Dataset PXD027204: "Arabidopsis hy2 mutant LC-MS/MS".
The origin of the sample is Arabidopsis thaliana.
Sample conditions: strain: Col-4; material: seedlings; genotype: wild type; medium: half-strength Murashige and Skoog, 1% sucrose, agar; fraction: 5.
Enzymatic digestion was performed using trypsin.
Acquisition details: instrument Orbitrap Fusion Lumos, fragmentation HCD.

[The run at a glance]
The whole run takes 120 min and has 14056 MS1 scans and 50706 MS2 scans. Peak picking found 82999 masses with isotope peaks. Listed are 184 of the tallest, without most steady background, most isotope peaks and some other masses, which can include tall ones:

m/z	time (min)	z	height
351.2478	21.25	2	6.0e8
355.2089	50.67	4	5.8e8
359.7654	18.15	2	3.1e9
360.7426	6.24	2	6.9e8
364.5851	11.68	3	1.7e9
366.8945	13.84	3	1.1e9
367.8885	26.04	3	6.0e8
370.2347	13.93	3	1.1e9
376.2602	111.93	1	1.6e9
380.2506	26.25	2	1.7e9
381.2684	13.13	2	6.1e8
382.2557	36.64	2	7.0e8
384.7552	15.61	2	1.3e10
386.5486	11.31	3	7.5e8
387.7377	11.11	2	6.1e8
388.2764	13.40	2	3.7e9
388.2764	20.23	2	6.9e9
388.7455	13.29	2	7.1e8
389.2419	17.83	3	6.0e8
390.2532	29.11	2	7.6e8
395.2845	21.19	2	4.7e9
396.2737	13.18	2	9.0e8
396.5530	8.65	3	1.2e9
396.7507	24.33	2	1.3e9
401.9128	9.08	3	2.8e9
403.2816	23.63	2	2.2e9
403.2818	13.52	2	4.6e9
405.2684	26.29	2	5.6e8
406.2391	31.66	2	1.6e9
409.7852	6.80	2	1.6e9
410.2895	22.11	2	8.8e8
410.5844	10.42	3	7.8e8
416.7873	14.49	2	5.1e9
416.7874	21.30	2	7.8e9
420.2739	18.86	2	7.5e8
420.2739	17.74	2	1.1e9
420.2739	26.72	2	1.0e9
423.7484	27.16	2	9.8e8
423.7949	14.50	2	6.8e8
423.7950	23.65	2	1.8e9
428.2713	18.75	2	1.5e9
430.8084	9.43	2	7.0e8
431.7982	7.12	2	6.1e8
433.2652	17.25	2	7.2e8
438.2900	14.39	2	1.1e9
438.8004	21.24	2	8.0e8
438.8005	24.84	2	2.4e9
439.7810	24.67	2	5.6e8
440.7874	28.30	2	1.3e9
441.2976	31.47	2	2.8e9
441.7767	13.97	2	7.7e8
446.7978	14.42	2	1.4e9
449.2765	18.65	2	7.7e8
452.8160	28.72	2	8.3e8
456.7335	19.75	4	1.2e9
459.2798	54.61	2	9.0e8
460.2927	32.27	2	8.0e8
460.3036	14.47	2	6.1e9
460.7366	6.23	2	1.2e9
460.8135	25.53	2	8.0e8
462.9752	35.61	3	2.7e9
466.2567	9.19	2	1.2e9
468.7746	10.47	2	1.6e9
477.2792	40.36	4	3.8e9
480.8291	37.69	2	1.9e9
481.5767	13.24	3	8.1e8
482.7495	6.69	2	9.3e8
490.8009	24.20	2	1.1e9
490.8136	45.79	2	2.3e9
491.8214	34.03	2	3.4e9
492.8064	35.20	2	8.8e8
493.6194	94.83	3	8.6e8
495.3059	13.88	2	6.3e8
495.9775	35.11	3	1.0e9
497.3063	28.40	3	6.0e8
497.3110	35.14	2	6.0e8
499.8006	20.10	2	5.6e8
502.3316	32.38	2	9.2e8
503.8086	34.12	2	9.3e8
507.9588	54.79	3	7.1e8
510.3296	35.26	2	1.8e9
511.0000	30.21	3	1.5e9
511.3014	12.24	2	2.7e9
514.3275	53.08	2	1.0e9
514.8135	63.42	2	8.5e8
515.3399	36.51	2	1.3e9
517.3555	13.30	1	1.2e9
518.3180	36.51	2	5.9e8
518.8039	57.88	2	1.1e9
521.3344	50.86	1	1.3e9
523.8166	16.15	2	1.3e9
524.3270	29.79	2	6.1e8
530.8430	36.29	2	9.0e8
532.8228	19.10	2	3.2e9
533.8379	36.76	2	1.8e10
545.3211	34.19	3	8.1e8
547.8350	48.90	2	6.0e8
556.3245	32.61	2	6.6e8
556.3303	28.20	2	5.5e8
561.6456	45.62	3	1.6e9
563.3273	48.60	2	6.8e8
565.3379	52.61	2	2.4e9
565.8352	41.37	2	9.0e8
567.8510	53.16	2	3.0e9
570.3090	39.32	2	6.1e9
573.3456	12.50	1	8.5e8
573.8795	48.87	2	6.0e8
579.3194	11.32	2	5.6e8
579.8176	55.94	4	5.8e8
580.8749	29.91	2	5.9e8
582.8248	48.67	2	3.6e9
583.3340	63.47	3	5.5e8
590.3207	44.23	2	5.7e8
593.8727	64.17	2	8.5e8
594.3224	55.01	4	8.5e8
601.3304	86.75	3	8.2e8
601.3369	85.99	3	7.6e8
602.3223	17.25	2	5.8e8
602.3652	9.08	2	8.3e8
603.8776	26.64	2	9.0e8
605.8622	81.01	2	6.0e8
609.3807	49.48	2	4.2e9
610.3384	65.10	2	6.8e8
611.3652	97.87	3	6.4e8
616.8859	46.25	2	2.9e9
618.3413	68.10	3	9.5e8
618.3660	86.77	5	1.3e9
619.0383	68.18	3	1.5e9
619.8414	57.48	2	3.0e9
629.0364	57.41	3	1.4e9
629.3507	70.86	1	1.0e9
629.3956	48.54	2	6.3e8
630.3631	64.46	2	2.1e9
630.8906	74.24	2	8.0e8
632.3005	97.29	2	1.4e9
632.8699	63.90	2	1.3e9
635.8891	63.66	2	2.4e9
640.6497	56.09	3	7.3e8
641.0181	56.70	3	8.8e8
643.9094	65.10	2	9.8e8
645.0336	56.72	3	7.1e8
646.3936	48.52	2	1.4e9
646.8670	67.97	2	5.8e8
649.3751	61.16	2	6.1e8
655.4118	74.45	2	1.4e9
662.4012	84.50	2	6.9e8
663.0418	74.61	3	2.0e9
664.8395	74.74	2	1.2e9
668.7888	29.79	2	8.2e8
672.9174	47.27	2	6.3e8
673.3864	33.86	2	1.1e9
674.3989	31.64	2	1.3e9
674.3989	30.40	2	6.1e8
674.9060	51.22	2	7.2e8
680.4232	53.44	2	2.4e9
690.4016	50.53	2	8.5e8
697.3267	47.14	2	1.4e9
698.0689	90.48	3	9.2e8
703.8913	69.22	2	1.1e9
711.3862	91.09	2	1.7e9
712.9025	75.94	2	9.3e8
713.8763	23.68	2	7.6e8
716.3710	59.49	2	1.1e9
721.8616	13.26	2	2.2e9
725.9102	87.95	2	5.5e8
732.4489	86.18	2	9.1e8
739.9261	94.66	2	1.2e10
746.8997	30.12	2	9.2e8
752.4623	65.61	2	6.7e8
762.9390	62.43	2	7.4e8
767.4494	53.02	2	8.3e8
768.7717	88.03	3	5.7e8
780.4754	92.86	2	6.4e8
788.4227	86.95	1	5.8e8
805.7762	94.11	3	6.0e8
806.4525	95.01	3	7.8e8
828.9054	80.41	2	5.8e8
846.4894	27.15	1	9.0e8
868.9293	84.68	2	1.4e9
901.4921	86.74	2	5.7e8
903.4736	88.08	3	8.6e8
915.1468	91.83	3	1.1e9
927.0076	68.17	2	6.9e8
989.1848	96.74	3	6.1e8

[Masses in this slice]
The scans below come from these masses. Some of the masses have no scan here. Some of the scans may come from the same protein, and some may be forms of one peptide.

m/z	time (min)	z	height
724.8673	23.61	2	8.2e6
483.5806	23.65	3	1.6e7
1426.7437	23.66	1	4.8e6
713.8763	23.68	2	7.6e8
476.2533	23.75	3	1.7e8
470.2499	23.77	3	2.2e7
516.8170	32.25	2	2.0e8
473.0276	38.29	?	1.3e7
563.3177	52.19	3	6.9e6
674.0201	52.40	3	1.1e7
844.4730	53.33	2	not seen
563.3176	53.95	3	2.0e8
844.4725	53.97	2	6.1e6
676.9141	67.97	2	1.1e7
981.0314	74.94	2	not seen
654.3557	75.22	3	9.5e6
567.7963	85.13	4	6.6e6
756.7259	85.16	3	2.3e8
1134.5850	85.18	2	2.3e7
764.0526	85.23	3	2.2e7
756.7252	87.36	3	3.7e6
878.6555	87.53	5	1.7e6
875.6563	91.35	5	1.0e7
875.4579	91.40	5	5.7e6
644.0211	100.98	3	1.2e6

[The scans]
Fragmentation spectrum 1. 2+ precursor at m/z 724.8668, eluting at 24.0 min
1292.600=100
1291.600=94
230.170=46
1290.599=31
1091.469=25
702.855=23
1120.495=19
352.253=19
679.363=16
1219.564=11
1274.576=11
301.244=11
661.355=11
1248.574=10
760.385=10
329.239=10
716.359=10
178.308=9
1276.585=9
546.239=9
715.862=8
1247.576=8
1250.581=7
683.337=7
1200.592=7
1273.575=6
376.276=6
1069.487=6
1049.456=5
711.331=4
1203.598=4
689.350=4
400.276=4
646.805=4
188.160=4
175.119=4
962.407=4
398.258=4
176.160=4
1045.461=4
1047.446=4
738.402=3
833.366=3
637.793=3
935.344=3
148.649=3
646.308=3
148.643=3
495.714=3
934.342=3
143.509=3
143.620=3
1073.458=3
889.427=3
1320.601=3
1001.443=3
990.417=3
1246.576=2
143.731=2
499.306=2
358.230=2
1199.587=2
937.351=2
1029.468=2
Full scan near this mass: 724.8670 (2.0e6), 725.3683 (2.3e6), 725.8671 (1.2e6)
Suggested sequence: (tmt)-VAC(cam)ETC(cam)TK(tmt) with a sodium ion in place of a proton (+21.982 Da) (unlocalised) (40%) / other (60%)
Source protein: S-adenosylmethionine synthase 4 (METK4, Q9LUT2) (or a close relative), if the peptide is right
Interpreted peaks: 376.276 is y1 +K(tmt); 738.402 is y4 +TC(cam)T; 889.427 is y5 +E(na); 1049.456 is y6 +C(cam); 1120.495 is y7 +A; 329.239 is b1 +(tmt)-V; 400.276 is b2 +A; 711.331 is b4 +C(cam)E(na); 1073.458 is b7 +TC(cam)T; 301.244 is a1; 683.337 is a4; 1045.461 is a7; 715.862 is p-H2O++; 716.359 is p-NH3++; 230.170 is whole tag

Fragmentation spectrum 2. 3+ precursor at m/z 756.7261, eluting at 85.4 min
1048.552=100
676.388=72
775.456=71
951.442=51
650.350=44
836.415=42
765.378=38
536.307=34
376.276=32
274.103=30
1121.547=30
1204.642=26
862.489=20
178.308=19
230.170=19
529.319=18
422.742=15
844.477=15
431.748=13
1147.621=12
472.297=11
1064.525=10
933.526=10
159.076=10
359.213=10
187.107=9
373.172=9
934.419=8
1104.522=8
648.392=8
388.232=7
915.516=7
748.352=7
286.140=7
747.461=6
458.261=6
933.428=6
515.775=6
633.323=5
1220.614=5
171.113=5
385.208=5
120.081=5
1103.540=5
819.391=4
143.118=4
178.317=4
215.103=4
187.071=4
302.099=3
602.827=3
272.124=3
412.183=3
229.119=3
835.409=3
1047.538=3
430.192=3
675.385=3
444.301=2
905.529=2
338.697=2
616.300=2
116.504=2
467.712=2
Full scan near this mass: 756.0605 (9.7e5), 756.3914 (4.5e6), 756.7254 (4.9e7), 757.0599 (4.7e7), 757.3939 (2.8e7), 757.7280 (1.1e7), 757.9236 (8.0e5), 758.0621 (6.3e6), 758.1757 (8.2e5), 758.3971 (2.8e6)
Suggested sequence: (tmt)-EIGFVSADVGLDADNC(cam)K(tmt) (99%)
Source protein: S-adenosylmethionine synthase 4 (METK4, Q9LUT2)
Interpreted peaks: 376.276 is y1 +K(tmt); 536.307 is y2 +C(cam); 650.350 is y3 +N; 765.378 is y4 +D; 836.415 is y5 +A; 951.442 is y6 +D; 1064.525 is y7 +L; 1121.547 is y8 +G; 1220.614 is y9 +V; 359.213 is b1 +(tmt)-E; 472.297 is b2 +I; 529.319 is b3 +G; 676.388 is b4 +F; 775.456 is b5 +V; 862.489 is b6 +S; 933.526 is b7 +A; 1048.552 is b8 +D; 1147.621 is b9 +V; 1204.642 is b10 +G; 633.323 is y3-NH3; 748.352 is y4-NH3; 819.391 is y5-NH3; 933.428 is y6-H2O; 934.419 is y6-NH3; 467.712 is y6-NH3++; 1103.540 is y8-H2O; 1104.522 is y8-NH3; 844.477 is b6-H2O; 915.516 is b7-H2O; 444.301 is a2; 648.392 is a4; 747.461 is a5; 905.529 is a7; 143.118 is IG-CO internal; 159.076 is SA internal; 171.113 is IG internal; 187.071 is AD internal; 187.107 is VS internal; 215.103 is DV internal; 229.119 is LD internal; 272.124 is DVG internal; 274.103 is SAD internal; 286.140 is ADV internal; 302.099 is DAD internal; 373.172 is VSAD internal; 385.208 is DVGL internal; 120.081 is immonium F; 230.170 is whole tag

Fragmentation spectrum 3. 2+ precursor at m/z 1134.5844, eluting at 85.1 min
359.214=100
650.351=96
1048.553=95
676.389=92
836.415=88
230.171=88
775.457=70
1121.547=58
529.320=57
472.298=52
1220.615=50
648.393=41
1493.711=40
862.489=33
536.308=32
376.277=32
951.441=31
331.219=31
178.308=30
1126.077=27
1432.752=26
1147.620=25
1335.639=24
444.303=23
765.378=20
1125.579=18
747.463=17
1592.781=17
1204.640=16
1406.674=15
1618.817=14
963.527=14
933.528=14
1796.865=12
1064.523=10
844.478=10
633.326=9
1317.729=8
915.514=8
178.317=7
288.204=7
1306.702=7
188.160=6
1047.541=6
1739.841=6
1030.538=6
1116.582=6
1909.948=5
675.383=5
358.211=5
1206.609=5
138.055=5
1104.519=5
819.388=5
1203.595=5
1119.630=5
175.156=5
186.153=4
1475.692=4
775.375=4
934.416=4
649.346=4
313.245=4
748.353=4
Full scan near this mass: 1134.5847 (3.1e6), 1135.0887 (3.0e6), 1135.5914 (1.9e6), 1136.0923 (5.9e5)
Same neutral mass as scan 2, at another charge and at about the same time. The peaks in common include scan 2's y2, y3, y4, y5, y6, y7, y8 and y9.
Suggested sequence: (tmt)-EIGFVSADVGLDADNC(cam)K(tmt) (99%)
Source protein: S-adenosylmethionine synthase 4 (METK4, Q9LUT2)
Interpreted peaks: 376.277 is y1 +K(tmt); 536.308 is y2 +C(cam); 650.351 is y3 +N; 765.378 is y4 +D; 836.415 is y5 +A; 951.441 is y6 +D; 1064.523 is y7 +L; 1121.547 is y8 +G; 1220.615 is y9 +V; 1335.639 is y10 +D; 1406.674 is y11 +A; 1493.711 is y12 +S; 1592.781 is y13 +V; 1739.841 is y14 +F; 1796.865 is y15 +G; 1909.948 is y16 +I; 359.214 is b1 +(tmt)-E; 472.298 is b2 +I; 529.320 is b3 +G; 676.389 is b4 +F; 775.457 is b5 +V; 862.489 is b6 +S; 933.528 is b7 +A; 1048.553 is b8 +D; 1147.620 is b9 +V; 1204.640 is b10 +G; 1317.729 is b11 +L; 1432.752 is b12 +D; 1618.817 is b14 +AD; 633.326 is y3-NH3; 748.353 is y4-NH3; 819.388 is y5-NH3; 934.416 is y6-NH3; 1104.519 is y8-NH3; 1203.595 is y9-NH3; 1475.692 is y12-H2O; 844.478 is b6-H2O; 915.514 is b7-H2O; 1030.538 is b8-H2O; 331.219 is a1; 444.303 is a2; 648.393 is a4; 747.463 is a5; 1119.630 is a9; 1125.579 is p-H2O++; 1126.077 is p-NH3++; 230.171 is whole tag

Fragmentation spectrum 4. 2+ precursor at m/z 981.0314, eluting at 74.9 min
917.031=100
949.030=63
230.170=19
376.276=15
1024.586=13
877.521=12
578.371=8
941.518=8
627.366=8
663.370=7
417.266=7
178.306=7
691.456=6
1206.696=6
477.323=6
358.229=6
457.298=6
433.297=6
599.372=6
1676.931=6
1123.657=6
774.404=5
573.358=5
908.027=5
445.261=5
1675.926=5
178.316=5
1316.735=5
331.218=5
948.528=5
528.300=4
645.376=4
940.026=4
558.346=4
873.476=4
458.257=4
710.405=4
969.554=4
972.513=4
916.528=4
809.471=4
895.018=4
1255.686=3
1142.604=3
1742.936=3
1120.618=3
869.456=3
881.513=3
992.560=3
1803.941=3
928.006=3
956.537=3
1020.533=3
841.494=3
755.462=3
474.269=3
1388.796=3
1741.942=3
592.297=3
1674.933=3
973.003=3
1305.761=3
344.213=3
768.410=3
Suggested sequence: (tmt)-TNM(ox)VM(ox)VFGEITTK(tmt) (99%)
Source protein: S-adenosylmethionine synthase 4 (METK4, Q9LUT2) (or a close relative)
Interpreted peaks: 376.276 is y1 +K(tmt); 477.323 is y2 +T; 578.371 is y3 +T; 691.456 is y4 +I; 877.521 is y6 +GE; 1024.586 is y7 +F; 1123.657 is y8 +V; 331.218 is b1 +(tmt)-T; 445.261 is b2 +N; 592.297 is b3 +M(ox); 1206.696 is y9-CH4SO; 1305.761 is y10-CH4SO; 528.300 is b3-CH4SO; 627.366 is b4-CH4SO; 774.404 is b5-CH4SO; 873.476 is b6-CH4SO; 1020.533 is b7-CH4SO; 417.266 is a2; 949.030 is p-CH4SO++; 972.513 is p-NH3++; 230.170 is whole tag
Another precursor seems to contribute: (tmt)-QVTSPVQWETTVK(tmt)/2 at m/z 981.06, with 457.298 is b2; 558.346 is b3; 645.376 is b4; 841.494 is b6; 969.554 is b7; 992.560 is y6; 1120.618 is y7; 1316.735 is y9

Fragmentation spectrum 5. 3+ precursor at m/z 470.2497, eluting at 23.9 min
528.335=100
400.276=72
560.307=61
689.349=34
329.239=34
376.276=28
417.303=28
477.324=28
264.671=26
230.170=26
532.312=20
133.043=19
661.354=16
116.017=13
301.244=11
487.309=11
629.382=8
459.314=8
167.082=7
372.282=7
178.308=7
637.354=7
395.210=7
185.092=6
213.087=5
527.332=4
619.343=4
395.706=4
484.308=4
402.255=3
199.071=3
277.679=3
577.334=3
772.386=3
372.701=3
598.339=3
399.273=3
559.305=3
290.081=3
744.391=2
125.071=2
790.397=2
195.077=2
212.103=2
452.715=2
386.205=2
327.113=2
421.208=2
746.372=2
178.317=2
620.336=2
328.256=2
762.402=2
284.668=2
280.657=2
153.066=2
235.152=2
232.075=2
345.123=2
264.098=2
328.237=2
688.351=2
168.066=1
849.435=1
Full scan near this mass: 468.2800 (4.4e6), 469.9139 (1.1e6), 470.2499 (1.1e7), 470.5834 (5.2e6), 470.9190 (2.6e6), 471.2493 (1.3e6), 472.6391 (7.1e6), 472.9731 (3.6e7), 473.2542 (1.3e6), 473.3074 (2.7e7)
Suggested sequence: (tmt)-VAC(cam)ET(-h2o)C(cam)TK(tmt) (80%) / (tmt)-VAC(cam)ETC(cam)T(-h2o)K(tmt) (5%)
Source protein: S-adenosylmethionine synthase 4 (METK4, Q9LUT2) (or a close relative)
Interpreted peaks under the best match: 376.276 is y1 +K(tmt); 477.324 is y2 +T; 637.354 is y3 +C(cam); 849.435 is y5 +ET(-h2o); 329.239 is b1 +(tmt)-V; 400.276 is b2 +A; 560.307 is b3 +C(cam); 689.349 is b4 +E; 772.386 is b5 +T(-h2o); 459.314 is y2-H2O; 619.343 is y3-H2O; 301.244 is a1; 372.282 is a2; 532.312 is a3; 661.354 is a4; 744.391 is a5; 185.092 is ET(-h2o)-CO internal; 195.077 is ET(-h2o)-H2O internal; 213.087 is ET(-h2o) internal; 232.075 is AC(cam) internal; 290.081 is C(cam)E internal; 327.113 is T(-h2o)C(cam)T-H2O internal; 345.123 is T(-h2o)C(cam)T internal; 133.043 is immonium C(cam); 230.170 is whole tag

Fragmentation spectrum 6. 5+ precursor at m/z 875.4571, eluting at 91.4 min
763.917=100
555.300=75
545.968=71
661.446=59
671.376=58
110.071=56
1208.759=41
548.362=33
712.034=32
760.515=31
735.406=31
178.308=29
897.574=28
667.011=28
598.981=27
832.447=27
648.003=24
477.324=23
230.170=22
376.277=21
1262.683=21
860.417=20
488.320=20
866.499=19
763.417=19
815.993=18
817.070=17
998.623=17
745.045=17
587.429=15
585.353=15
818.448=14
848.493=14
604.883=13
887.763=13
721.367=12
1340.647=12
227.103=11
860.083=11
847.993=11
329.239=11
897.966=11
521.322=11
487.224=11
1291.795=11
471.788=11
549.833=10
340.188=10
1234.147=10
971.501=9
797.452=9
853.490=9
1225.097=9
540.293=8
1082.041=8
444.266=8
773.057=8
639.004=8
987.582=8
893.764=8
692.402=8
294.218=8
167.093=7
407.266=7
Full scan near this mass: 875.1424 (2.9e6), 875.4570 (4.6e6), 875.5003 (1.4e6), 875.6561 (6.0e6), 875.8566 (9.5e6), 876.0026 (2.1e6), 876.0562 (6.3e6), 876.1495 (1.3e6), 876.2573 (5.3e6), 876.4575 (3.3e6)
Suggested sequence: (tmt)-K(tmt)PEEVGAGDQGHMFGYATDETPELM(ox)PLTHVLATK(tmt) (95%)
Source protein: S-adenosylmethionine synthase 4 (METK4, Q9LUT2)
Interpreted peaks: 376.277 is y1 +K(tmt); 477.324 is y2 +T; 548.362 is y3 +A; 661.446 is y4 +L; 760.515 is y5 +V; 897.574 is y6 +H; 998.623 is y7 +T; 1208.759 is y9 +PL; 604.883 is y9++; 847.993 is y13++; 587.429 is b1 +(tmt)-K(tmt); 294.218 is b1++; 407.266 is b3++ +PE; 471.788 is b4++ +E; 521.322 is b5++ +V; 549.833 is b6++ +G; 585.353 is b7++ +A; 671.376 is b9++ +GD; 735.406 is b10++ +Q; 763.917 is b11++ +G; 832.447 is b12++ +H; 555.300 is b12+++; 897.966 is b13++ +M; 598.981 is b13+++; 971.501 is b14++ +F; 648.003 is b14+++; 667.011 is b15+++ +G; 721.367 is b16+++ +Y; 745.045 is b17+++ +A; 1225.097 is b19++ +TD; 817.070 is b19+++; 860.083 is b20+++ +E; 893.764 is b21+++ +T; 1291.795 is y10-CH4SO; 815.993 is y13-CH4SO++; 227.103 is PE internal; 340.188 is PEL internal; 487.224 is PELM(ox) internal; 110.071 is immonium H; 230.170 is whole tag; 848.493 is y13++ isotope; 860.417 is b20+++ isotope

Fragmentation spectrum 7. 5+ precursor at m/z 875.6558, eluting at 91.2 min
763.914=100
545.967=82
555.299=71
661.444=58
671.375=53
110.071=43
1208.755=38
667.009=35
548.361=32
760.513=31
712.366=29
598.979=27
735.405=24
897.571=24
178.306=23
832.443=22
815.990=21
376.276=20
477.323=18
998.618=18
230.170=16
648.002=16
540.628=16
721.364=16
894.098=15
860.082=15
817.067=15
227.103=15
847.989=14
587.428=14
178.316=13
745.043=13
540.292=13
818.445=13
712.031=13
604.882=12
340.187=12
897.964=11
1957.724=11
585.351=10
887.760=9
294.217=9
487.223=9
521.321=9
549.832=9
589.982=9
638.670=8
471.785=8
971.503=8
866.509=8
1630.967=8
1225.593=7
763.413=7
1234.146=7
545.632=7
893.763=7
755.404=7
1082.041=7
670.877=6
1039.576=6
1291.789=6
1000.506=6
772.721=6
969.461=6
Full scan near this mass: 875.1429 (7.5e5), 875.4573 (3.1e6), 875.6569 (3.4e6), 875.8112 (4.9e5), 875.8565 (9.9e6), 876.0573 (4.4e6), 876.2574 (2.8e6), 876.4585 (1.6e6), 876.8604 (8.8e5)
Suggested sequence: (tmt)-K(tmt)PEEVGAGDQGHMFGYATDETPELM(ox)PLTHVLATK(tmt) via the M+1 peak (95%) / (tmt)-K(tmt)PEEVGAGDQGHMFGYATDETP(ox)ELMPLTHVLATK(tmt) via the M+1 peak (5%)
Source protein: S-adenosylmethionine synthase 4 (METK4, Q9LUT2)
Interpreted peaks under the best match: 376.276 is y1 +K(tmt); 477.323 is y2 +T; 548.361 is y3 +A; 661.444 is y4 +L; 760.513 is y5 +V; 897.571 is y6 +H; 998.618 is y7 +T; 1208.755 is y9 +PL; 604.882 is y9++; 847.989 is y13++; 587.428 is b1 +(tmt)-K(tmt); 294.217 is b1++; 471.785 is b4++ +PEE; 521.321 is b5++ +V; 549.832 is b6++ +G; 585.351 is b7++ +A; 671.375 is b9++ +GD; 735.405 is b10++ +Q; 763.914 is b11++ +G; 832.443 is b12++ +H; 555.299 is b12+++; 897.964 is b13++ +M; 598.979 is b13+++; 971.503 is b14++ +F; 648.002 is b14+++; 667.009 is b15+++ +G; 721.364 is b16+++ +Y; 745.043 is b17+++ +A; 817.067 is b19+++ +TD; 860.082 is b20+++ +E; 893.763 is b21+++ +T; 1291.789 is y10-CH4SO; 1630.967 is y13-CH4SO; 815.990 is y13-CH4SO++; 755.404 is b11-NH3++; 227.103 is PE internal; 340.187 is PEL internal; 487.223 is PELM(ox) internal; 110.071 is immonium H; 230.170 is whole tag; 894.098 is b21+++ isotope

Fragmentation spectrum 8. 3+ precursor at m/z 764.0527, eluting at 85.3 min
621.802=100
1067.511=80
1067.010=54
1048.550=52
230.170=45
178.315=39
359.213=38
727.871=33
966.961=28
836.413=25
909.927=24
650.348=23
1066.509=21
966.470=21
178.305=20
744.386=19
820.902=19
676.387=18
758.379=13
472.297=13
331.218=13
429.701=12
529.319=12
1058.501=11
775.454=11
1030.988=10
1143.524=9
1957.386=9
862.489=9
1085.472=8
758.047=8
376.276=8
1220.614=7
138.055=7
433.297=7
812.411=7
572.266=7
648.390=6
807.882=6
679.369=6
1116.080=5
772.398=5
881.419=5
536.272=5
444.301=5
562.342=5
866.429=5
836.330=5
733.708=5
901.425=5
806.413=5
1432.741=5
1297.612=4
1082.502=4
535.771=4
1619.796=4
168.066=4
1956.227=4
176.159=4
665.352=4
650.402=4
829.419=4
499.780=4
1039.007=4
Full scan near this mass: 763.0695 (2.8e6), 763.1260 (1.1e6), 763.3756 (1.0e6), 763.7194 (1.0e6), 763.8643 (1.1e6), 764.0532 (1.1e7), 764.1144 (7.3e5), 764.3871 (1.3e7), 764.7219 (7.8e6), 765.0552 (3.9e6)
Compared with scan 2, the neutral mass is about 21.98 Da heavier. The peaks in common include that scan's b3, b4, b5, b6, b8, y1, y3 and y5. Shifted by that mass: that scan's y8 to 1143.524.
Suggested sequence: (tmt)-EIGFVSADVGLDADNC(cam)K(tmt) with a sodium ion in place of a proton (+21.982 Da); the site is not settled (90%)
Source protein: S-adenosylmethionine synthase 4 (METK4, Q9LUT2)
Interpreted peaks: 376.276 is y1 +K(tmt); 650.348 is y3 +NC(cam); 836.413 is y5 +AD; 1143.524 is y8 +GLD(na); 572.266 is y8++; 621.802 is y9++ +V; 807.882 is y13++; 881.419 is y14++ +F; 909.927 is y15++ +G; 966.470 is y16++ +I; 359.213 is b1 +(tmt)-E; 472.297 is b2 +I; 529.319 is b3 +G; 676.387 is b4 +F; 775.454 is b5 +V; 862.489 is b6 +S; 1048.550 is b8 +AD; 331.218 is a1; 444.301 is a2; 648.390 is a4; 758.047 is p-H2O+++; 758.379 is p-NH3+++; 230.170 is whole tag

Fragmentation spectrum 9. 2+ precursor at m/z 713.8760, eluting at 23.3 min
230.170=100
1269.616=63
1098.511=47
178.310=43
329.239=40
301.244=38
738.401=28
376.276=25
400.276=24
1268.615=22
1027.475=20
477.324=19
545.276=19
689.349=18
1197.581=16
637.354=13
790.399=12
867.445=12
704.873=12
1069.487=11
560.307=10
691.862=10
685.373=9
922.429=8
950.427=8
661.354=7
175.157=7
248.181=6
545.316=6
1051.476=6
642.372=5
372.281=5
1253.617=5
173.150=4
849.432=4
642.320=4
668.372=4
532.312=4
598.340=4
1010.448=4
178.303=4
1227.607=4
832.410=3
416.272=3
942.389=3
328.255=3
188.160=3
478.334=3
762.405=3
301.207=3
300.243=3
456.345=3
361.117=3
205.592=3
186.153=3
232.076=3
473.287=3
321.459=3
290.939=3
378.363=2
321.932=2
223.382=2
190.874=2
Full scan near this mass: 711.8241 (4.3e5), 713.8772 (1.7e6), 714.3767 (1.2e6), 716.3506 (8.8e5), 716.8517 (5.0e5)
Suggested sequence: (tmt)-VAC(cam)ETC(cam)TK(tmt) (99%)
Source protein: S-adenosylmethionine synthase 4 (METK4, Q9LUT2) (or a close relative)
Interpreted peaks: 376.276 is y1 +K(tmt); 477.324 is y2 +T; 637.354 is y3 +C(cam); 738.401 is y4 +T; 867.445 is y5 +E; 1027.475 is y6 +C(cam); 1098.511 is y7 +A; 329.239 is b1 +(tmt)-V; 400.276 is b2 +A; 560.307 is b3 +C(cam); 689.349 is b4 +E; 790.399 is b5 +T; 950.427 is b6 +C(cam); 1051.476 is b7 +T; 849.432 is y5-H2O; 1010.448 is y6-NH3; 301.244 is a1; 372.281 is a2; 532.312 is a3; 661.354 is a4; 762.405 is a5; 922.429 is a6; 704.873 is p-H2O++; 232.076 is AC(cam) internal; 361.117 is AC(cam)E internal; 230.170 is whole tag

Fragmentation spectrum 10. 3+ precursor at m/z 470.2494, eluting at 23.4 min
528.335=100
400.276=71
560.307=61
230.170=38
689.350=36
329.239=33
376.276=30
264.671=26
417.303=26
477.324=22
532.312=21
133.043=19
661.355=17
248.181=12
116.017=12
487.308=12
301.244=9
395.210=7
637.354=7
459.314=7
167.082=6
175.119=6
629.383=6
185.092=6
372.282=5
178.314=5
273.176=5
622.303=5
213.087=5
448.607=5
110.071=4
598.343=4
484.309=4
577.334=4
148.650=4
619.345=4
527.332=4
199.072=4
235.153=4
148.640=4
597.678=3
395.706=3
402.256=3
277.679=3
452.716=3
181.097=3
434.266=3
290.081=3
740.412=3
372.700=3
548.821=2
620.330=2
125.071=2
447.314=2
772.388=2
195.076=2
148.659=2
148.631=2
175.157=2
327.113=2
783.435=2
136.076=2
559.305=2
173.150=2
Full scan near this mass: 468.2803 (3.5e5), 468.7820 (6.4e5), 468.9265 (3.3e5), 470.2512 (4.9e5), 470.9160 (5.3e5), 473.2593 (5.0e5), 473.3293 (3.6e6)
Against scan 9, this peptide measures about 18.01 Da lighter. The peaks in common include that scan's b1, b2, b3, b4, y1, y2 and y3. Moved by the same mass: scan 9's b5 to 772.388.
Suggested sequence: (tmt)-VAC(cam)ET(-h2o)C(cam)TK(tmt) (90%)
Source protein: S-adenosylmethionine synthase 4 (METK4, Q9LUT2) (or a close relative)
Interpreted peaks: 376.276 is y1 +K(tmt); 477.324 is y2 +T; 637.354 is y3 +C(cam); 329.239 is b1 +(tmt)-V; 400.276 is b2 +A; 560.307 is b3 +C(cam); 689.350 is b4 +E; 772.388 is b5 +T(-h2o); 459.314 is y2-H2O; 619.345 is y3-H2O; 620.330 is y3-NH3; 301.244 is a1; 372.282 is a2; 532.312 is a3; 661.355 is a4; 185.092 is ET(-h2o)-CO internal; 195.076 is ET(-h2o)-H2O internal; 213.087 is ET(-h2o) internal; 290.081 is C(cam)E internal; 133.043 is immonium C(cam); 230.170 is whole tag

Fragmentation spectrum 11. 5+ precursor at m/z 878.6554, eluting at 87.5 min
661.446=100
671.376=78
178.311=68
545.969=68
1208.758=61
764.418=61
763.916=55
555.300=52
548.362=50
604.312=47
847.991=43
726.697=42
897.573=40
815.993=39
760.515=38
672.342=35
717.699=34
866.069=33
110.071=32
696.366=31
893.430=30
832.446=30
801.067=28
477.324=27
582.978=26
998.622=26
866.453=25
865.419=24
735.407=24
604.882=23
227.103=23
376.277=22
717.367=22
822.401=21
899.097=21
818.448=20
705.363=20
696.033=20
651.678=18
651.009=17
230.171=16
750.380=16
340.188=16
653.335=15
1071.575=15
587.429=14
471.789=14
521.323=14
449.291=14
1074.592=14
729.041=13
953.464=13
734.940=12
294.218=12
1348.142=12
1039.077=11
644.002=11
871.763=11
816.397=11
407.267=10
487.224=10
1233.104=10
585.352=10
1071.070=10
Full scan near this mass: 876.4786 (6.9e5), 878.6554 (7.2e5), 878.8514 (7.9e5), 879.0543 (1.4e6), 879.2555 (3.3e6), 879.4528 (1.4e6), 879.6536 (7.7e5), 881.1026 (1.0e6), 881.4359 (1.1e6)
Suggested sequence: unassigned

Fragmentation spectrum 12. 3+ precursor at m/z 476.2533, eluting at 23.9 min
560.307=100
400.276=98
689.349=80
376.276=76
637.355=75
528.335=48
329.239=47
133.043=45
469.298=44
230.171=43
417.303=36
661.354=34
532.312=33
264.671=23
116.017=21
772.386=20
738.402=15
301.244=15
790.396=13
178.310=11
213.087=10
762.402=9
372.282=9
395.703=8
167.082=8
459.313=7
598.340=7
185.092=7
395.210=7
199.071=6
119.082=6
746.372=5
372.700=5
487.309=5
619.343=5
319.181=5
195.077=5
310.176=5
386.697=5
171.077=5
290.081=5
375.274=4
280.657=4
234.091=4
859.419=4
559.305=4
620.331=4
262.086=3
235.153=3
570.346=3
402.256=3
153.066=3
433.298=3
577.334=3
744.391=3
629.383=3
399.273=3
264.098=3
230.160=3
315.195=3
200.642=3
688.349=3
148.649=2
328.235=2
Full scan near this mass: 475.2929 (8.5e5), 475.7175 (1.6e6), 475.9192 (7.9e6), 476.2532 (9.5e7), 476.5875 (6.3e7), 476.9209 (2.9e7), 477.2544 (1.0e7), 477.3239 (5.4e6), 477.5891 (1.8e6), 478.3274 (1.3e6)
Same neutral mass as scan 9, at another charge. Shared peaks include that scan's b1, b2, b3, b4, b5, y1, y3 and y4.
Suggested sequence: (tmt)-VAC(cam)ETC(cam)TK(tmt) (99%)
Source protein: S-adenosylmethionine synthase 4 (METK4, Q9LUT2) (or a close relative)
Interpreted peaks: 376.276 is y1 +K(tmt); 637.355 is y3 +C(cam)T; 319.181 is y3++; 738.402 is y4 +T; 329.239 is b1 +(tmt)-V; 400.276 is b2 +A; 560.307 is b3 +C(cam); 689.349 is b4 +E; 790.396 is b5 +T; 459.313 is y2-H2O; 230.160 is y2-H2O++; 619.343 is y3-H2O; 620.331 is y3-NH3; 310.176 is y3-H2O++; 772.386 is b5-H2O; 301.244 is a1; 372.282 is a2; 532.312 is a3; 661.354 is a4; 762.402 is a5; 234.091 is TC(cam)-CO internal; 262.086 is TC(cam) internal; 290.081 is C(cam)E internal; 133.043 is immonium C(cam); 230.171 is whole tag

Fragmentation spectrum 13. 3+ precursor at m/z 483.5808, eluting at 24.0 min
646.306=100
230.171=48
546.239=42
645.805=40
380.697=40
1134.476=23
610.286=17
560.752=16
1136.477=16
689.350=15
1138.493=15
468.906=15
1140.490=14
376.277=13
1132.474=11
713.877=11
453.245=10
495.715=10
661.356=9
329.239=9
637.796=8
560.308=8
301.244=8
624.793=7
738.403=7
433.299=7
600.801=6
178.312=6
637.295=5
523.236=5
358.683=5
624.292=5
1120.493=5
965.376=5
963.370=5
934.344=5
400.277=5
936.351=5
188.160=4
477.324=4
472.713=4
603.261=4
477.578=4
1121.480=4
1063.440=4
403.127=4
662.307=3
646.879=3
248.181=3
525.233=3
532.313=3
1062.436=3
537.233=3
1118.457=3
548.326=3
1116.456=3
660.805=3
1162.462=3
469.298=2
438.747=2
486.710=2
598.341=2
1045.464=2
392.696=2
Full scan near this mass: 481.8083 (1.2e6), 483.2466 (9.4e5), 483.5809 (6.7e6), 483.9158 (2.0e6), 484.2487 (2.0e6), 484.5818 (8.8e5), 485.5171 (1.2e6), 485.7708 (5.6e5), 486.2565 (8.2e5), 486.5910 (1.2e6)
Suggested sequence: (tmt)-VAC(cam)ETC(cam)TK(tmt) with a sodium ion in place of a proton (+21.982 Da) (unlocalised) (40%) / other (60%)
Source protein: S-adenosylmethionine synthase 4 (METK4, Q9LUT2) (or a close relative), if the peptide is right
Interpreted peaks: 376.277 is y1 +K(tmt); 477.324 is y2 +T; 738.403 is y4 +TC(cam); 525.233 is y6++ +C(cam)E(na); 1120.493 is y7 +A; 560.752 is y7++; 329.239 is b1 +(tmt)-V; 400.277 is b2 +A; 560.308 is b3 +C(cam); 301.244 is a1; 532.313 is a3; 477.578 is p-H2O+++; 230.171 is whole tag

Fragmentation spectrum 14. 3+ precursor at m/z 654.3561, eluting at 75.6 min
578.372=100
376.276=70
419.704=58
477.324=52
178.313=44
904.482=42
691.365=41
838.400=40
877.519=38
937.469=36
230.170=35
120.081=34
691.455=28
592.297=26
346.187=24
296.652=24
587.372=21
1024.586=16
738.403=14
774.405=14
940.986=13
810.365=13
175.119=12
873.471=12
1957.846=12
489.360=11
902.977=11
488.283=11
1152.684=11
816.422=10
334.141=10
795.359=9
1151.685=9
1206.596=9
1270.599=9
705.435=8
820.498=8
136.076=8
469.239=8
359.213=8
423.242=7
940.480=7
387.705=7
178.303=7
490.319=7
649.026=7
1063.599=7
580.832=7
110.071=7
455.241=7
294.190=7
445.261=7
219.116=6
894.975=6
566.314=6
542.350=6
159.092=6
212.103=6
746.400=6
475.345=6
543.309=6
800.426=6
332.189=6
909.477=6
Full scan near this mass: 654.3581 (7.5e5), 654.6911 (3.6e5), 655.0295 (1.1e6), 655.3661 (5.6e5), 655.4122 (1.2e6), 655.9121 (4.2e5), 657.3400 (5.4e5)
The same neutral mass as scan 4, at another charge. Recurring here: that scan's b2, b3, y1, y2, y3, y4, y6 and y7.
Suggested sequence: (tmt)-TNM(ox)VM(ox)VFGEITTK(tmt) (99%)
Source protein: S-adenosylmethionine synthase 4 (METK4, Q9LUT2) (or a close relative)
Interpreted peaks: 376.276 is y1 +K(tmt); 477.324 is y2 +T; 578.372 is y3 +T; 691.455 is y4 +I; 820.498 is y5 +E; 877.519 is y6 +G; 1024.586 is y7 +F; 445.261 is b2 +(tmt)-TN; 592.297 is b3 +M(ox); 691.365 is b4 +V; 838.400 is b5 +M(ox); 937.469 is b6 +V; 1270.599 is b9 +FGE; 774.405 is b5-CH4SO; 873.471 is b6-CH4SO; 1206.596 is b9-CH4SO; 909.477 is a6; 334.141 is FGE internal; 120.081 is immonium F; 230.170 is whole tag

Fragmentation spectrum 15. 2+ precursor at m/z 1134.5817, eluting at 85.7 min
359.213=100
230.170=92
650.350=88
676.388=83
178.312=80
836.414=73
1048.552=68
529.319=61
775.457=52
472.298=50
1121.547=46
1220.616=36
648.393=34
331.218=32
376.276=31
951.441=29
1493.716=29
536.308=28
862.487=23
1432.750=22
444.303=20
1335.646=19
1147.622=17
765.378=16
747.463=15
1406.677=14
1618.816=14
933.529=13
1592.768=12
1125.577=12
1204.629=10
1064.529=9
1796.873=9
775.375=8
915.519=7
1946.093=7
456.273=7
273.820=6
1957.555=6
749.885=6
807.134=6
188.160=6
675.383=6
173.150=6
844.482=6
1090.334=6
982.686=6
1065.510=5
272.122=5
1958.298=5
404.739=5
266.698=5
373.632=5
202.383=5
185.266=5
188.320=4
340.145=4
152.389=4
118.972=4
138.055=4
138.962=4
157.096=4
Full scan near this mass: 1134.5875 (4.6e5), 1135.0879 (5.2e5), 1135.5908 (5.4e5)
The same precursor as scan 3. The peaks in common include scan 3's y7, y8, y9, y10, y11, y12, y13 and y15.
Suggested sequence: (tmt)-EIGFVSADVGLDADNC(cam)K(tmt) (99%)
Source protein: S-adenosylmethionine synthase 4 (METK4, Q9LUT2)
Interpreted peaks: 376.276 is y1 +K(tmt); 536.308 is y2 +C(cam); 650.350 is y3 +N; 765.378 is y4 +D; 836.414 is y5 +A; 951.441 is y6 +D; 1064.529 is y7 +L; 1121.547 is y8 +G; 1220.616 is y9 +V; 1335.646 is y10 +D; 1406.677 is y11 +A; 1493.716 is y12 +S; 1592.768 is y13 +V; 1796.873 is y15 +GF; 359.213 is b1 +(tmt)-E; 472.298 is b2 +I; 529.319 is b3 +G; 676.388 is b4 +F; 775.457 is b5 +V; 862.487 is b6 +S; 933.529 is b7 +A; 1048.552 is b8 +D; 1147.622 is b9 +V; 1432.750 is b12 +GLD; 1618.816 is b14 +AD; 844.482 is b6-H2O; 915.519 is b7-H2O; 331.218 is a1; 444.303 is a2; 648.393 is a4; 747.463 is a5; 1125.577 is p-H2O++; 157.096 is VG internal; 272.122 is DVG internal; 230.170 is whole tag

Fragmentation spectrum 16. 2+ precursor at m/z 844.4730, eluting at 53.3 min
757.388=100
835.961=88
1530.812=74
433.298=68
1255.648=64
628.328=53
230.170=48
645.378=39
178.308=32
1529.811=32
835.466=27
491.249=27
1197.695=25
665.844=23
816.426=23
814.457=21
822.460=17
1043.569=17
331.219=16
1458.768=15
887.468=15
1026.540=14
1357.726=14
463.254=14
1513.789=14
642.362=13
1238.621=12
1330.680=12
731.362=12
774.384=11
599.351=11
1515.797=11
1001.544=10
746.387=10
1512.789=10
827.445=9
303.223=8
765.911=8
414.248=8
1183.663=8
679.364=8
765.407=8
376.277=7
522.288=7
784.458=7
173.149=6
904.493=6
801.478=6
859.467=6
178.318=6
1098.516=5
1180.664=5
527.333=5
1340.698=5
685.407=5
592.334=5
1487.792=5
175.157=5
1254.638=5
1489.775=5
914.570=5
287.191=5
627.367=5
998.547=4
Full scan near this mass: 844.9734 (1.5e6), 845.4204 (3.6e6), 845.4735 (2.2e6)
Suggested sequence: (tmt)-TC(cam)PWLRPDGK(tmt) (99%)
Source protein: S-adenosylmethionine synthase 4 (METK4, Q9LUT2) (or a close relative)
Interpreted peaks: 376.277 is y1 +K(tmt); 433.298 is y2 +G; 645.378 is y4 +PD; 801.478 is y5 +R; 914.570 is y6 +L; 1197.695 is y8 +PW; 599.351 is y8++; 1357.726 is y9 +C(cam); 679.364 is y9++; 331.219 is b1 +(tmt)-T; 491.249 is b2 +C(cam); 774.384 is b4 +PW; 887.468 is b5 +L; 1043.569 is b6 +R; 522.288 is b6++; 1255.648 is b8 +PD; 628.328 is b8++; 627.367 is y4-H2O; 784.458 is y5-NH3; 1180.664 is y8-NH3; 1340.698 is y9-NH3; 1026.540 is b6-NH3; 1238.621 is b8-NH3; 303.223 is a1; 463.254 is a2; 746.387 is a4; 859.467 is a5; 835.466 is p-H2O++; 835.961 is p-NH3++; 765.407 is PWLRPD internal; 230.170 is whole tag

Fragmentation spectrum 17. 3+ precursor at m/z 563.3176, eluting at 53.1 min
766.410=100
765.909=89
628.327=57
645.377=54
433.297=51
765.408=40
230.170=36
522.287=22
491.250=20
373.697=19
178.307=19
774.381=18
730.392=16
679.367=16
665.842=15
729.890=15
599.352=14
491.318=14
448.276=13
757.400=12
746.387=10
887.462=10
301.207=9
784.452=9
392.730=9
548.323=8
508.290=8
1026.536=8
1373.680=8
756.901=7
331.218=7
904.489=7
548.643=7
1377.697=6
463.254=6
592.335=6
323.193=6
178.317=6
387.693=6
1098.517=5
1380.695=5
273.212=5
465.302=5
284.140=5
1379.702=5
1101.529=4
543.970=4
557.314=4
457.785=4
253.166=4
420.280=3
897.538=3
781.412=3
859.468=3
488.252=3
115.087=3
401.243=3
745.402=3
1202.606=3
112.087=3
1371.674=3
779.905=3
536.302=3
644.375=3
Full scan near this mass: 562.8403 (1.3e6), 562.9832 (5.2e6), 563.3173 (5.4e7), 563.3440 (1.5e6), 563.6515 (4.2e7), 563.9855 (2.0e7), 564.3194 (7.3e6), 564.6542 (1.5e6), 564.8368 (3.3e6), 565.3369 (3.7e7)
Same neutral mass as scan 16, at another charge and at about the same time. Shared peaks include that scan's b4, b5, b6++, b8++, y2, y4, y8++ and y9++.
Suggested sequence: (tmt)-TC(cam)PWLRPDGK(tmt) (99%)
Source protein: S-adenosylmethionine synthase 4 (METK4, Q9LUT2) (or a close relative)
Interpreted peaks: 433.297 is y2 +GK(tmt); 548.323 is y3 +D; 645.377 is y4 +P; 323.193 is y4++; 401.243 is y5++ +R; 457.785 is y6++ +L; 599.352 is y8++ +PW; 679.367 is y9++ +C(cam); 331.218 is b1 +(tmt)-T; 491.250 is b2 +C(cam); 774.381 is b4 +PW; 887.462 is b5 +L; 522.287 is b6++ +R; 628.327 is b8++ +PD; 784.452 is y5-NH3; 392.730 is y5-NH3++; 897.538 is y6-NH3; 1026.536 is b6-NH3; 463.254 is a2; 746.387 is a4; 859.468 is a5; 557.314 is p-H2O+++; 765.408 is PWLRPD internal; 112.087 is immonium R-NH3; 230.170 is whole tag

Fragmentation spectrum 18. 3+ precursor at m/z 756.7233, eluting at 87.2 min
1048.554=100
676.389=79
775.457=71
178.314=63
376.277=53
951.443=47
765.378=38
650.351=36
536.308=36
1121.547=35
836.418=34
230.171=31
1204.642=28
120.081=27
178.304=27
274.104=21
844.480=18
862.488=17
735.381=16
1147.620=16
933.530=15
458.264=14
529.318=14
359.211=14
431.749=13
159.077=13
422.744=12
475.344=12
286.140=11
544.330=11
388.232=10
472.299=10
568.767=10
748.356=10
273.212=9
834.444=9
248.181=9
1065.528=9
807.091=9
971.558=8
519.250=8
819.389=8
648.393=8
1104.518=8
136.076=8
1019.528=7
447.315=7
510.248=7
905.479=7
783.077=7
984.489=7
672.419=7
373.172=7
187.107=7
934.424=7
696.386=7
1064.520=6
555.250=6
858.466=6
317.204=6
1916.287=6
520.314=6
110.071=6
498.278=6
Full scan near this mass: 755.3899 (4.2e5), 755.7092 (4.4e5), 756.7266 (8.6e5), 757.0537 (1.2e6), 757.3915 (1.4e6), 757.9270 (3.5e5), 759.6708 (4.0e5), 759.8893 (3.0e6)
Same neutral mass as scan 15, at another charge, but 2 min later. Recurring here: that scan's y1, y2, y3, y4, y5, y6, y7 and y8.
Suggested sequence: (tmt)-EIGFVSADVGLDADNC(cam)K(tmt) (99%)
Source protein: S-adenosylmethionine synthase 4 (METK4, Q9LUT2)
Interpreted peaks: 376.277 is y1 +K(tmt); 536.308 is y2 +C(cam); 650.351 is y3 +N; 765.378 is y4 +D; 836.418 is y5 +A; 951.443 is y6 +D; 1064.520 is y7 +L; 1121.547 is y8 +G; 359.211 is b1 +(tmt)-E; 472.299 is b2 +I; 529.318 is b3 +G; 676.389 is b4 +F; 775.457 is b5 +V; 862.488 is b6 +S; 933.530 is b7 +A; 1048.554 is b8 +D; 1147.620 is b9 +V; 1204.642 is b10 +G; 748.356 is y4-NH3; 819.389 is y5-NH3; 934.424 is y6-NH3; 1104.518 is y8-NH3; 844.480 is b6-H2O; 648.393 is a4; 159.077 is SA internal; 187.107 is VS internal; 274.104 is SAD internal; 286.140 is ADV internal; 373.172 is VSAD internal; 120.081 is immonium F; 230.171 is whole tag

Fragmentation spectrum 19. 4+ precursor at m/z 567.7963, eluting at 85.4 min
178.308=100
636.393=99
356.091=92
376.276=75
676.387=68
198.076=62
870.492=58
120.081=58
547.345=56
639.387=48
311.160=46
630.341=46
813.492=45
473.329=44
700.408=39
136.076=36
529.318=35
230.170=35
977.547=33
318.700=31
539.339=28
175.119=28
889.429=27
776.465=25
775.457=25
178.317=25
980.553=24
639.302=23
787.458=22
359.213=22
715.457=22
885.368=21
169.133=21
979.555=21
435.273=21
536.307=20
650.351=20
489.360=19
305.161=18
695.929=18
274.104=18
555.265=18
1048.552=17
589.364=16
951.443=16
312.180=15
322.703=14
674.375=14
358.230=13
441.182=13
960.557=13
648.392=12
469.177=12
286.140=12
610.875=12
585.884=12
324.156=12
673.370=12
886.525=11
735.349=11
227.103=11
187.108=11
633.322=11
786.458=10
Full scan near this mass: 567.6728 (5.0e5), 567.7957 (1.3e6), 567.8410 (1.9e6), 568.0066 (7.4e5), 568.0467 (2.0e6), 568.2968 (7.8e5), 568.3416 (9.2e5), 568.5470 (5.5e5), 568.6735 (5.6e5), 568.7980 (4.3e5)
The same neutral mass as scan 2, at another charge and at about the same time. Recurring here: scan 2's b3, b4, b5, b8, y1, y2, y3 and y6.
Suggested sequence: (tmt)-EIGFVSADVGLDADNC(cam)K(tmt) (99%)
Source protein: S-adenosylmethionine synthase 4 (METK4, Q9LUT2)
Interpreted peaks: 376.276 is y1 +K(tmt); 536.307 is y2 +C(cam); 650.351 is y3 +N; 951.443 is y6 +DAD; 359.213 is b1 +(tmt)-E; 529.318 is b3 +IG; 676.387 is b4 +F; 775.457 is b5 +V; 1048.552 is b8 +SAD; 633.322 is y3-NH3; 648.392 is a4; 120.081 is immonium F; 230.170 is whole tag
Another precursor seems to contribute: (tmt)-EIVELFR/2 at m/z 567.84, with 175.119 is y1; 435.273 is y3; 700.408 is b4; 776.465 is y6; 813.492 is b5; 960.557 is b6

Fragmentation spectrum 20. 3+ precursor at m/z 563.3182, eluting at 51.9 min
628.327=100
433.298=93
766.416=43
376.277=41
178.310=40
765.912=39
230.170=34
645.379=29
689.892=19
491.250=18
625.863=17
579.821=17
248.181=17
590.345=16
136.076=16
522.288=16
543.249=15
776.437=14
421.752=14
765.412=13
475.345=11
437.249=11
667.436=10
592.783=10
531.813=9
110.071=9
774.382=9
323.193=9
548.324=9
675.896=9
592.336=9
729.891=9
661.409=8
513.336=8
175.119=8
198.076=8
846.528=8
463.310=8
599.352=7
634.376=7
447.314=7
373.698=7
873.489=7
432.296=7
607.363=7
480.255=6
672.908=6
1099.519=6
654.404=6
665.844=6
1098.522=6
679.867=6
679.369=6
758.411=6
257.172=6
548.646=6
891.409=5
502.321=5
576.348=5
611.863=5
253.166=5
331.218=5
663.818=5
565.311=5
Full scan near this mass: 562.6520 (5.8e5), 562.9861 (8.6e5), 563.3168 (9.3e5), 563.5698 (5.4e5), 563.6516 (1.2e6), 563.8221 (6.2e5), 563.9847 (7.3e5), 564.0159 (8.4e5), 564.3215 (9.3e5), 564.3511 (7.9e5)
The same neutral mass as scan 16, at another charge. Shared peaks include that scan's b4, b6++, b8++, y1, y2, y4, y8++ and y9++.
Suggested sequence: (tmt)-TC(cam)PWLRPDGK(tmt) (99%)
Source protein: S-adenosylmethionine synthase 4 (METK4, Q9LUT2) (or a close relative)
Interpreted peaks: 376.277 is y1 +K(tmt); 433.298 is y2 +G; 548.324 is y3 +D; 645.379 is y4 +P; 323.193 is y4++; 599.352 is y8++; 679.369 is y9++ +C(cam); 331.218 is b1 +(tmt)-T; 491.250 is b2 +C(cam); 774.382 is b4 +PW; 522.288 is b6++ +LR; 628.327 is b8++ +PD; 590.345 is y8-H2O++; 230.170 is whole tag; 679.867 is y9++ isotope

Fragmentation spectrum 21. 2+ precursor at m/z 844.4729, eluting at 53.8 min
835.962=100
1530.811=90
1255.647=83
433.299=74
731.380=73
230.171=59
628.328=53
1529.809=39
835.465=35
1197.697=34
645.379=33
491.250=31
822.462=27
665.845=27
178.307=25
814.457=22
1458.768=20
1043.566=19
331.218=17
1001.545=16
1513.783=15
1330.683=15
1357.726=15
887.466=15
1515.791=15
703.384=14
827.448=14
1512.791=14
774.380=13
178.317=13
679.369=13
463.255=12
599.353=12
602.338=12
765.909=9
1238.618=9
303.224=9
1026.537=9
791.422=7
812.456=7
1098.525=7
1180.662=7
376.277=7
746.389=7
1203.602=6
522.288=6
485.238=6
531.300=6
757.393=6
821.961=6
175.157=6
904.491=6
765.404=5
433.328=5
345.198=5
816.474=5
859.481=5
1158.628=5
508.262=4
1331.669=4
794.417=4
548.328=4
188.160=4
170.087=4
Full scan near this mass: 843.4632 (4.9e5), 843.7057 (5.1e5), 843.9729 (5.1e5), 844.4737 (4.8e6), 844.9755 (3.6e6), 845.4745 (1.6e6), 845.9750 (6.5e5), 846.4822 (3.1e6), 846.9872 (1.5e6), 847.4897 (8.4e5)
Same precursor as scan 16. The peaks in common include scan 16's b8++, y1, y2, y4, y8, y8++, y9 and y9++.
Suggested sequence: (tmt)-TC(cam)PWLRPDGK(tmt) (99%)
Source protein: S-adenosylmethionine synthase 4 (METK4, Q9LUT2) (or a close relative)
Interpreted peaks: 376.277 is y1 +K(tmt); 433.299 is y2 +G; 548.328 is y3 +D; 645.379 is y4 +P; 1197.697 is y8; 599.353 is y8++; 1357.726 is y9 +C(cam); 679.369 is y9++; 331.218 is b1 +(tmt)-T; 491.250 is b2 +C(cam); 774.380 is b4 +PW; 887.466 is b5 +L; 1043.566 is b6 +R; 522.288 is b6++; 1255.647 is b8 +PD; 628.328 is b8++; 531.300 is y3-NH3; 1180.662 is y8-NH3; 1026.537 is b6-NH3; 1238.618 is b8-NH3; 303.224 is a1; 463.255 is a2; 746.389 is a4; 835.465 is p-H2O++; 835.962 is p-NH3++; 765.404 is PWLRPD internal; 230.171 is whole tag

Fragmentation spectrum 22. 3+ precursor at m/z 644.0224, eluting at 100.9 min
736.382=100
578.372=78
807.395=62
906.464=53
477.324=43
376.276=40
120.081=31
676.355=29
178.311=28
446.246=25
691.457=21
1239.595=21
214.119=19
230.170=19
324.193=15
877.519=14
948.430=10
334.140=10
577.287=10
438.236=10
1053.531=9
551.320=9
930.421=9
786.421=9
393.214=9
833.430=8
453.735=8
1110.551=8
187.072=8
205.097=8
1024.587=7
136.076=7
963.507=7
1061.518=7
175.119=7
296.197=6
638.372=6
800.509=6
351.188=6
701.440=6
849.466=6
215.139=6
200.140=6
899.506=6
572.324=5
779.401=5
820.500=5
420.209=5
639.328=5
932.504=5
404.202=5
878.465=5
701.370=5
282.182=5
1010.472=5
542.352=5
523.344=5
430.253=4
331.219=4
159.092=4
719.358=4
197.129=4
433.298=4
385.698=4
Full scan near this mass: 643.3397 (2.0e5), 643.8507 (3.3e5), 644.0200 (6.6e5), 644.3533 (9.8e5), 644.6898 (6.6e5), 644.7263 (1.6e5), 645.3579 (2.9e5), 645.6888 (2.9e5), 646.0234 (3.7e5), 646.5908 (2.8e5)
Relative to scan 14, the neutral mass is about 31.00 Da lighter. Shared peaks include that scan's y1, y2, y3, y4, y5, y6 and y7. Shifted by that mass: scan 14's b5 to 807.395, b6 to 906.464, b9 to 1239.595.
Suggested sequence: (tmt)-TN(deam)MVMVFGEITTK(tmt) (99%)
Source protein: S-adenosylmethionine synthase 4 (METK4, Q9LUT2) (or a close relative)
Interpreted peaks: 376.276 is y1 +K(tmt); 477.324 is y2 +T; 578.372 is y3 +T; 691.457 is y4 +I; 820.500 is y5 +E; 877.519 is y6 +G; 1024.587 is y7 +F; 331.219 is b1 +(tmt)-T; 446.246 is b2 +N(deam); 577.287 is b3 +M; 676.355 is b4 +V; 807.395 is b5 +M; 906.464 is b6 +V; 1053.531 is b7 +F; 1110.551 is b8 +G; 1239.595 is b9 +E; 779.401 is a5; 878.465 is a6; 187.072 is GE internal; 197.129 is IT-H2O internal; 205.097 is FG internal; 215.139 is IT internal; 334.140 is FGE internal; 120.081 is immonium F; 230.170 is whole tag

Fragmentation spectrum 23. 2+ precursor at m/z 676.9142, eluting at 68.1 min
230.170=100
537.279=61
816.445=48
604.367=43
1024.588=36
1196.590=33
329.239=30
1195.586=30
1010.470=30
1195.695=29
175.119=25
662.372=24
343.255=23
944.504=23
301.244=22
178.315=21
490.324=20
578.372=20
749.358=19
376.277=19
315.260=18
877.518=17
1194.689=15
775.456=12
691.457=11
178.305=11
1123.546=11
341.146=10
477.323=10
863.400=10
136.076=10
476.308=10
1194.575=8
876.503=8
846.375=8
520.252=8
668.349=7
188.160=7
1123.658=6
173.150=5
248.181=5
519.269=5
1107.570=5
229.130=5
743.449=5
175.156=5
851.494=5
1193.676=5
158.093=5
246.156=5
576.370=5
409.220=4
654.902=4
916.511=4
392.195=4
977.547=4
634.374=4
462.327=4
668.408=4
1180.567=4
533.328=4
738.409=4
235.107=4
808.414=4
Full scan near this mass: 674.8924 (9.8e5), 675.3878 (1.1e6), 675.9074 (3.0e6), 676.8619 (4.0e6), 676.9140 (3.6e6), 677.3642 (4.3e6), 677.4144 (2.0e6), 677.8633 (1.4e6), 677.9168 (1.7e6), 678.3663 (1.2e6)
Against scan 22, the neutral mass is about 577.23 Da lighter. The peaks in common include scan 22's y1, y2, y3, y4, y6 and y7. Shifted by that mass: that scan's b6 to 329.239 (b1 here), b7 to 476.308 (b2 here), b8 to 533.328 (b3 here), b9 to 662.372 (b4 here).
Suggested sequence: (tmt)-VFGEITTK(tmt) (99%)
Source protein: S-adenosylmethionine synthase 4 (METK4, Q9LUT2) (or a close relative)
Interpreted peaks: 376.277 is y1 +K(tmt); 477.323 is y2 +T; 578.372 is y3 +T; 691.457 is y4 +I; 877.518 is y6 +GE; 1024.588 is y7 +F; 329.239 is b1 +(tmt)-V; 476.308 is b2 +F; 533.328 is b3 +G; 662.372 is b4 +E; 775.456 is b5 +I; 876.503 is b6 +T; 977.547 is b7 +T; 301.244 is a1; 634.374 is a4; 230.170 is whole tag

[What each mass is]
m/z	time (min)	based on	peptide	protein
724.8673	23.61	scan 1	(tmt)-VAC(cam)ETC(cam)TK(tmt) with a sodium ion in place of a proton (+21.982 Da) (unlocalised) (only a guess)	METK4 (or a close relative), if the peptide is right
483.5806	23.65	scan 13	(tmt)-VAC(cam)ETC(cam)TK(tmt) + a sodium ion in place of a proton (+21.982 Da) (site open) (only a guess)	METK4 (or a close relative), if the peptide is right
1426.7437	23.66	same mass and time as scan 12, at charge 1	(tmt)-VAC(cam)ETC(cam)TK(tmt)	METK4 (or a close relative)
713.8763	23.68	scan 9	(tmt)-VAC(cam)ETC(cam)TK(tmt)	METK4 (or a close relative)
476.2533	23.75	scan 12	(tmt)-VAC(cam)ETC(cam)TK(tmt)	METK4 (or a close relative)
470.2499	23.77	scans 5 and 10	(tmt)-VAC(cam)ET(-h2o)C(cam)TK(tmt)	METK4 (or a close relative)
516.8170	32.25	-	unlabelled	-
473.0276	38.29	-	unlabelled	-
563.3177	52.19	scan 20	(tmt)-TC(cam)PWLRPDGK(tmt)	METK4 (or a close relative)
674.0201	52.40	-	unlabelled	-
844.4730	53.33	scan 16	(tmt)-TC(cam)PWLRPDGK(tmt)	METK4 (or a close relative)
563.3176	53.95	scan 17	(tmt)-TC(cam)PWLRPDGK(tmt)	METK4 (or a close relative)
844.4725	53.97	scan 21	(tmt)-TC(cam)PWLRPDGK(tmt)	METK4 (or a close relative)
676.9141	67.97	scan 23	(tmt)-VFGEITTK(tmt)	METK4 (or a close relative)
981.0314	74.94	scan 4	(tmt)-TNM(ox)VM(ox)VFGEITTK(tmt)	METK4 (or a close relative)
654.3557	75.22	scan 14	(tmt)-TNM(ox)VM(ox)VFGEITTK(tmt)	METK4 (or a close relative)
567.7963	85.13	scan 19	(tmt)-EIGFVSADVGLDADNC(cam)K(tmt)	METK4
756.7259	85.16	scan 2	(tmt)-EIGFVSADVGLDADNC(cam)K(tmt)	METK4
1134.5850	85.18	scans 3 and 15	(tmt)-EIGFVSADVGLDADNC(cam)K(tmt)	METK4
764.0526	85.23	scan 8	(tmt)-EIGFVSADVGLDADNC(cam)K(tmt) plus a sodium ion in place of a proton (+21.982 Da), site not determined	METK4
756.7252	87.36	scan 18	(tmt)-EIGFVSADVGLDADNC(cam)K(tmt)	METK4
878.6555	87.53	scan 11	unlabelled	-
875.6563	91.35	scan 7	(tmt)-K(tmt)PEEVGAGDQGHMFGYATDETPELM(ox)PLTHVLATK(tmt) via the M+1 peak (site uncertain)	METK4
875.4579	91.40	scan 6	(tmt)-K(tmt)PEEVGAGDQGHMFGYATDETPELM(ox)PLTHVLATK(tmt)	METK4
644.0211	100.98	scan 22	(tmt)-TN(deam)MVMVFGEITTK(tmt)	METK4 (or a close relative)

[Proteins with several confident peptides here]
- Scans 2, 3, 4, 5, 6, 7, 8, 9, 10, 12, 14, 15, 16, 17, 18, 19, 20, 21, 22 and 23: 6 peptides of S-adenosylmethionine synthase 4 (METK4, Q9LUT2). These scans cover residues 40-60, 75-91, 114-147 and 160-169 of its 393 residues. 4 of the peptides could also come from a close relative. Scans 1 and 13 may belong here too.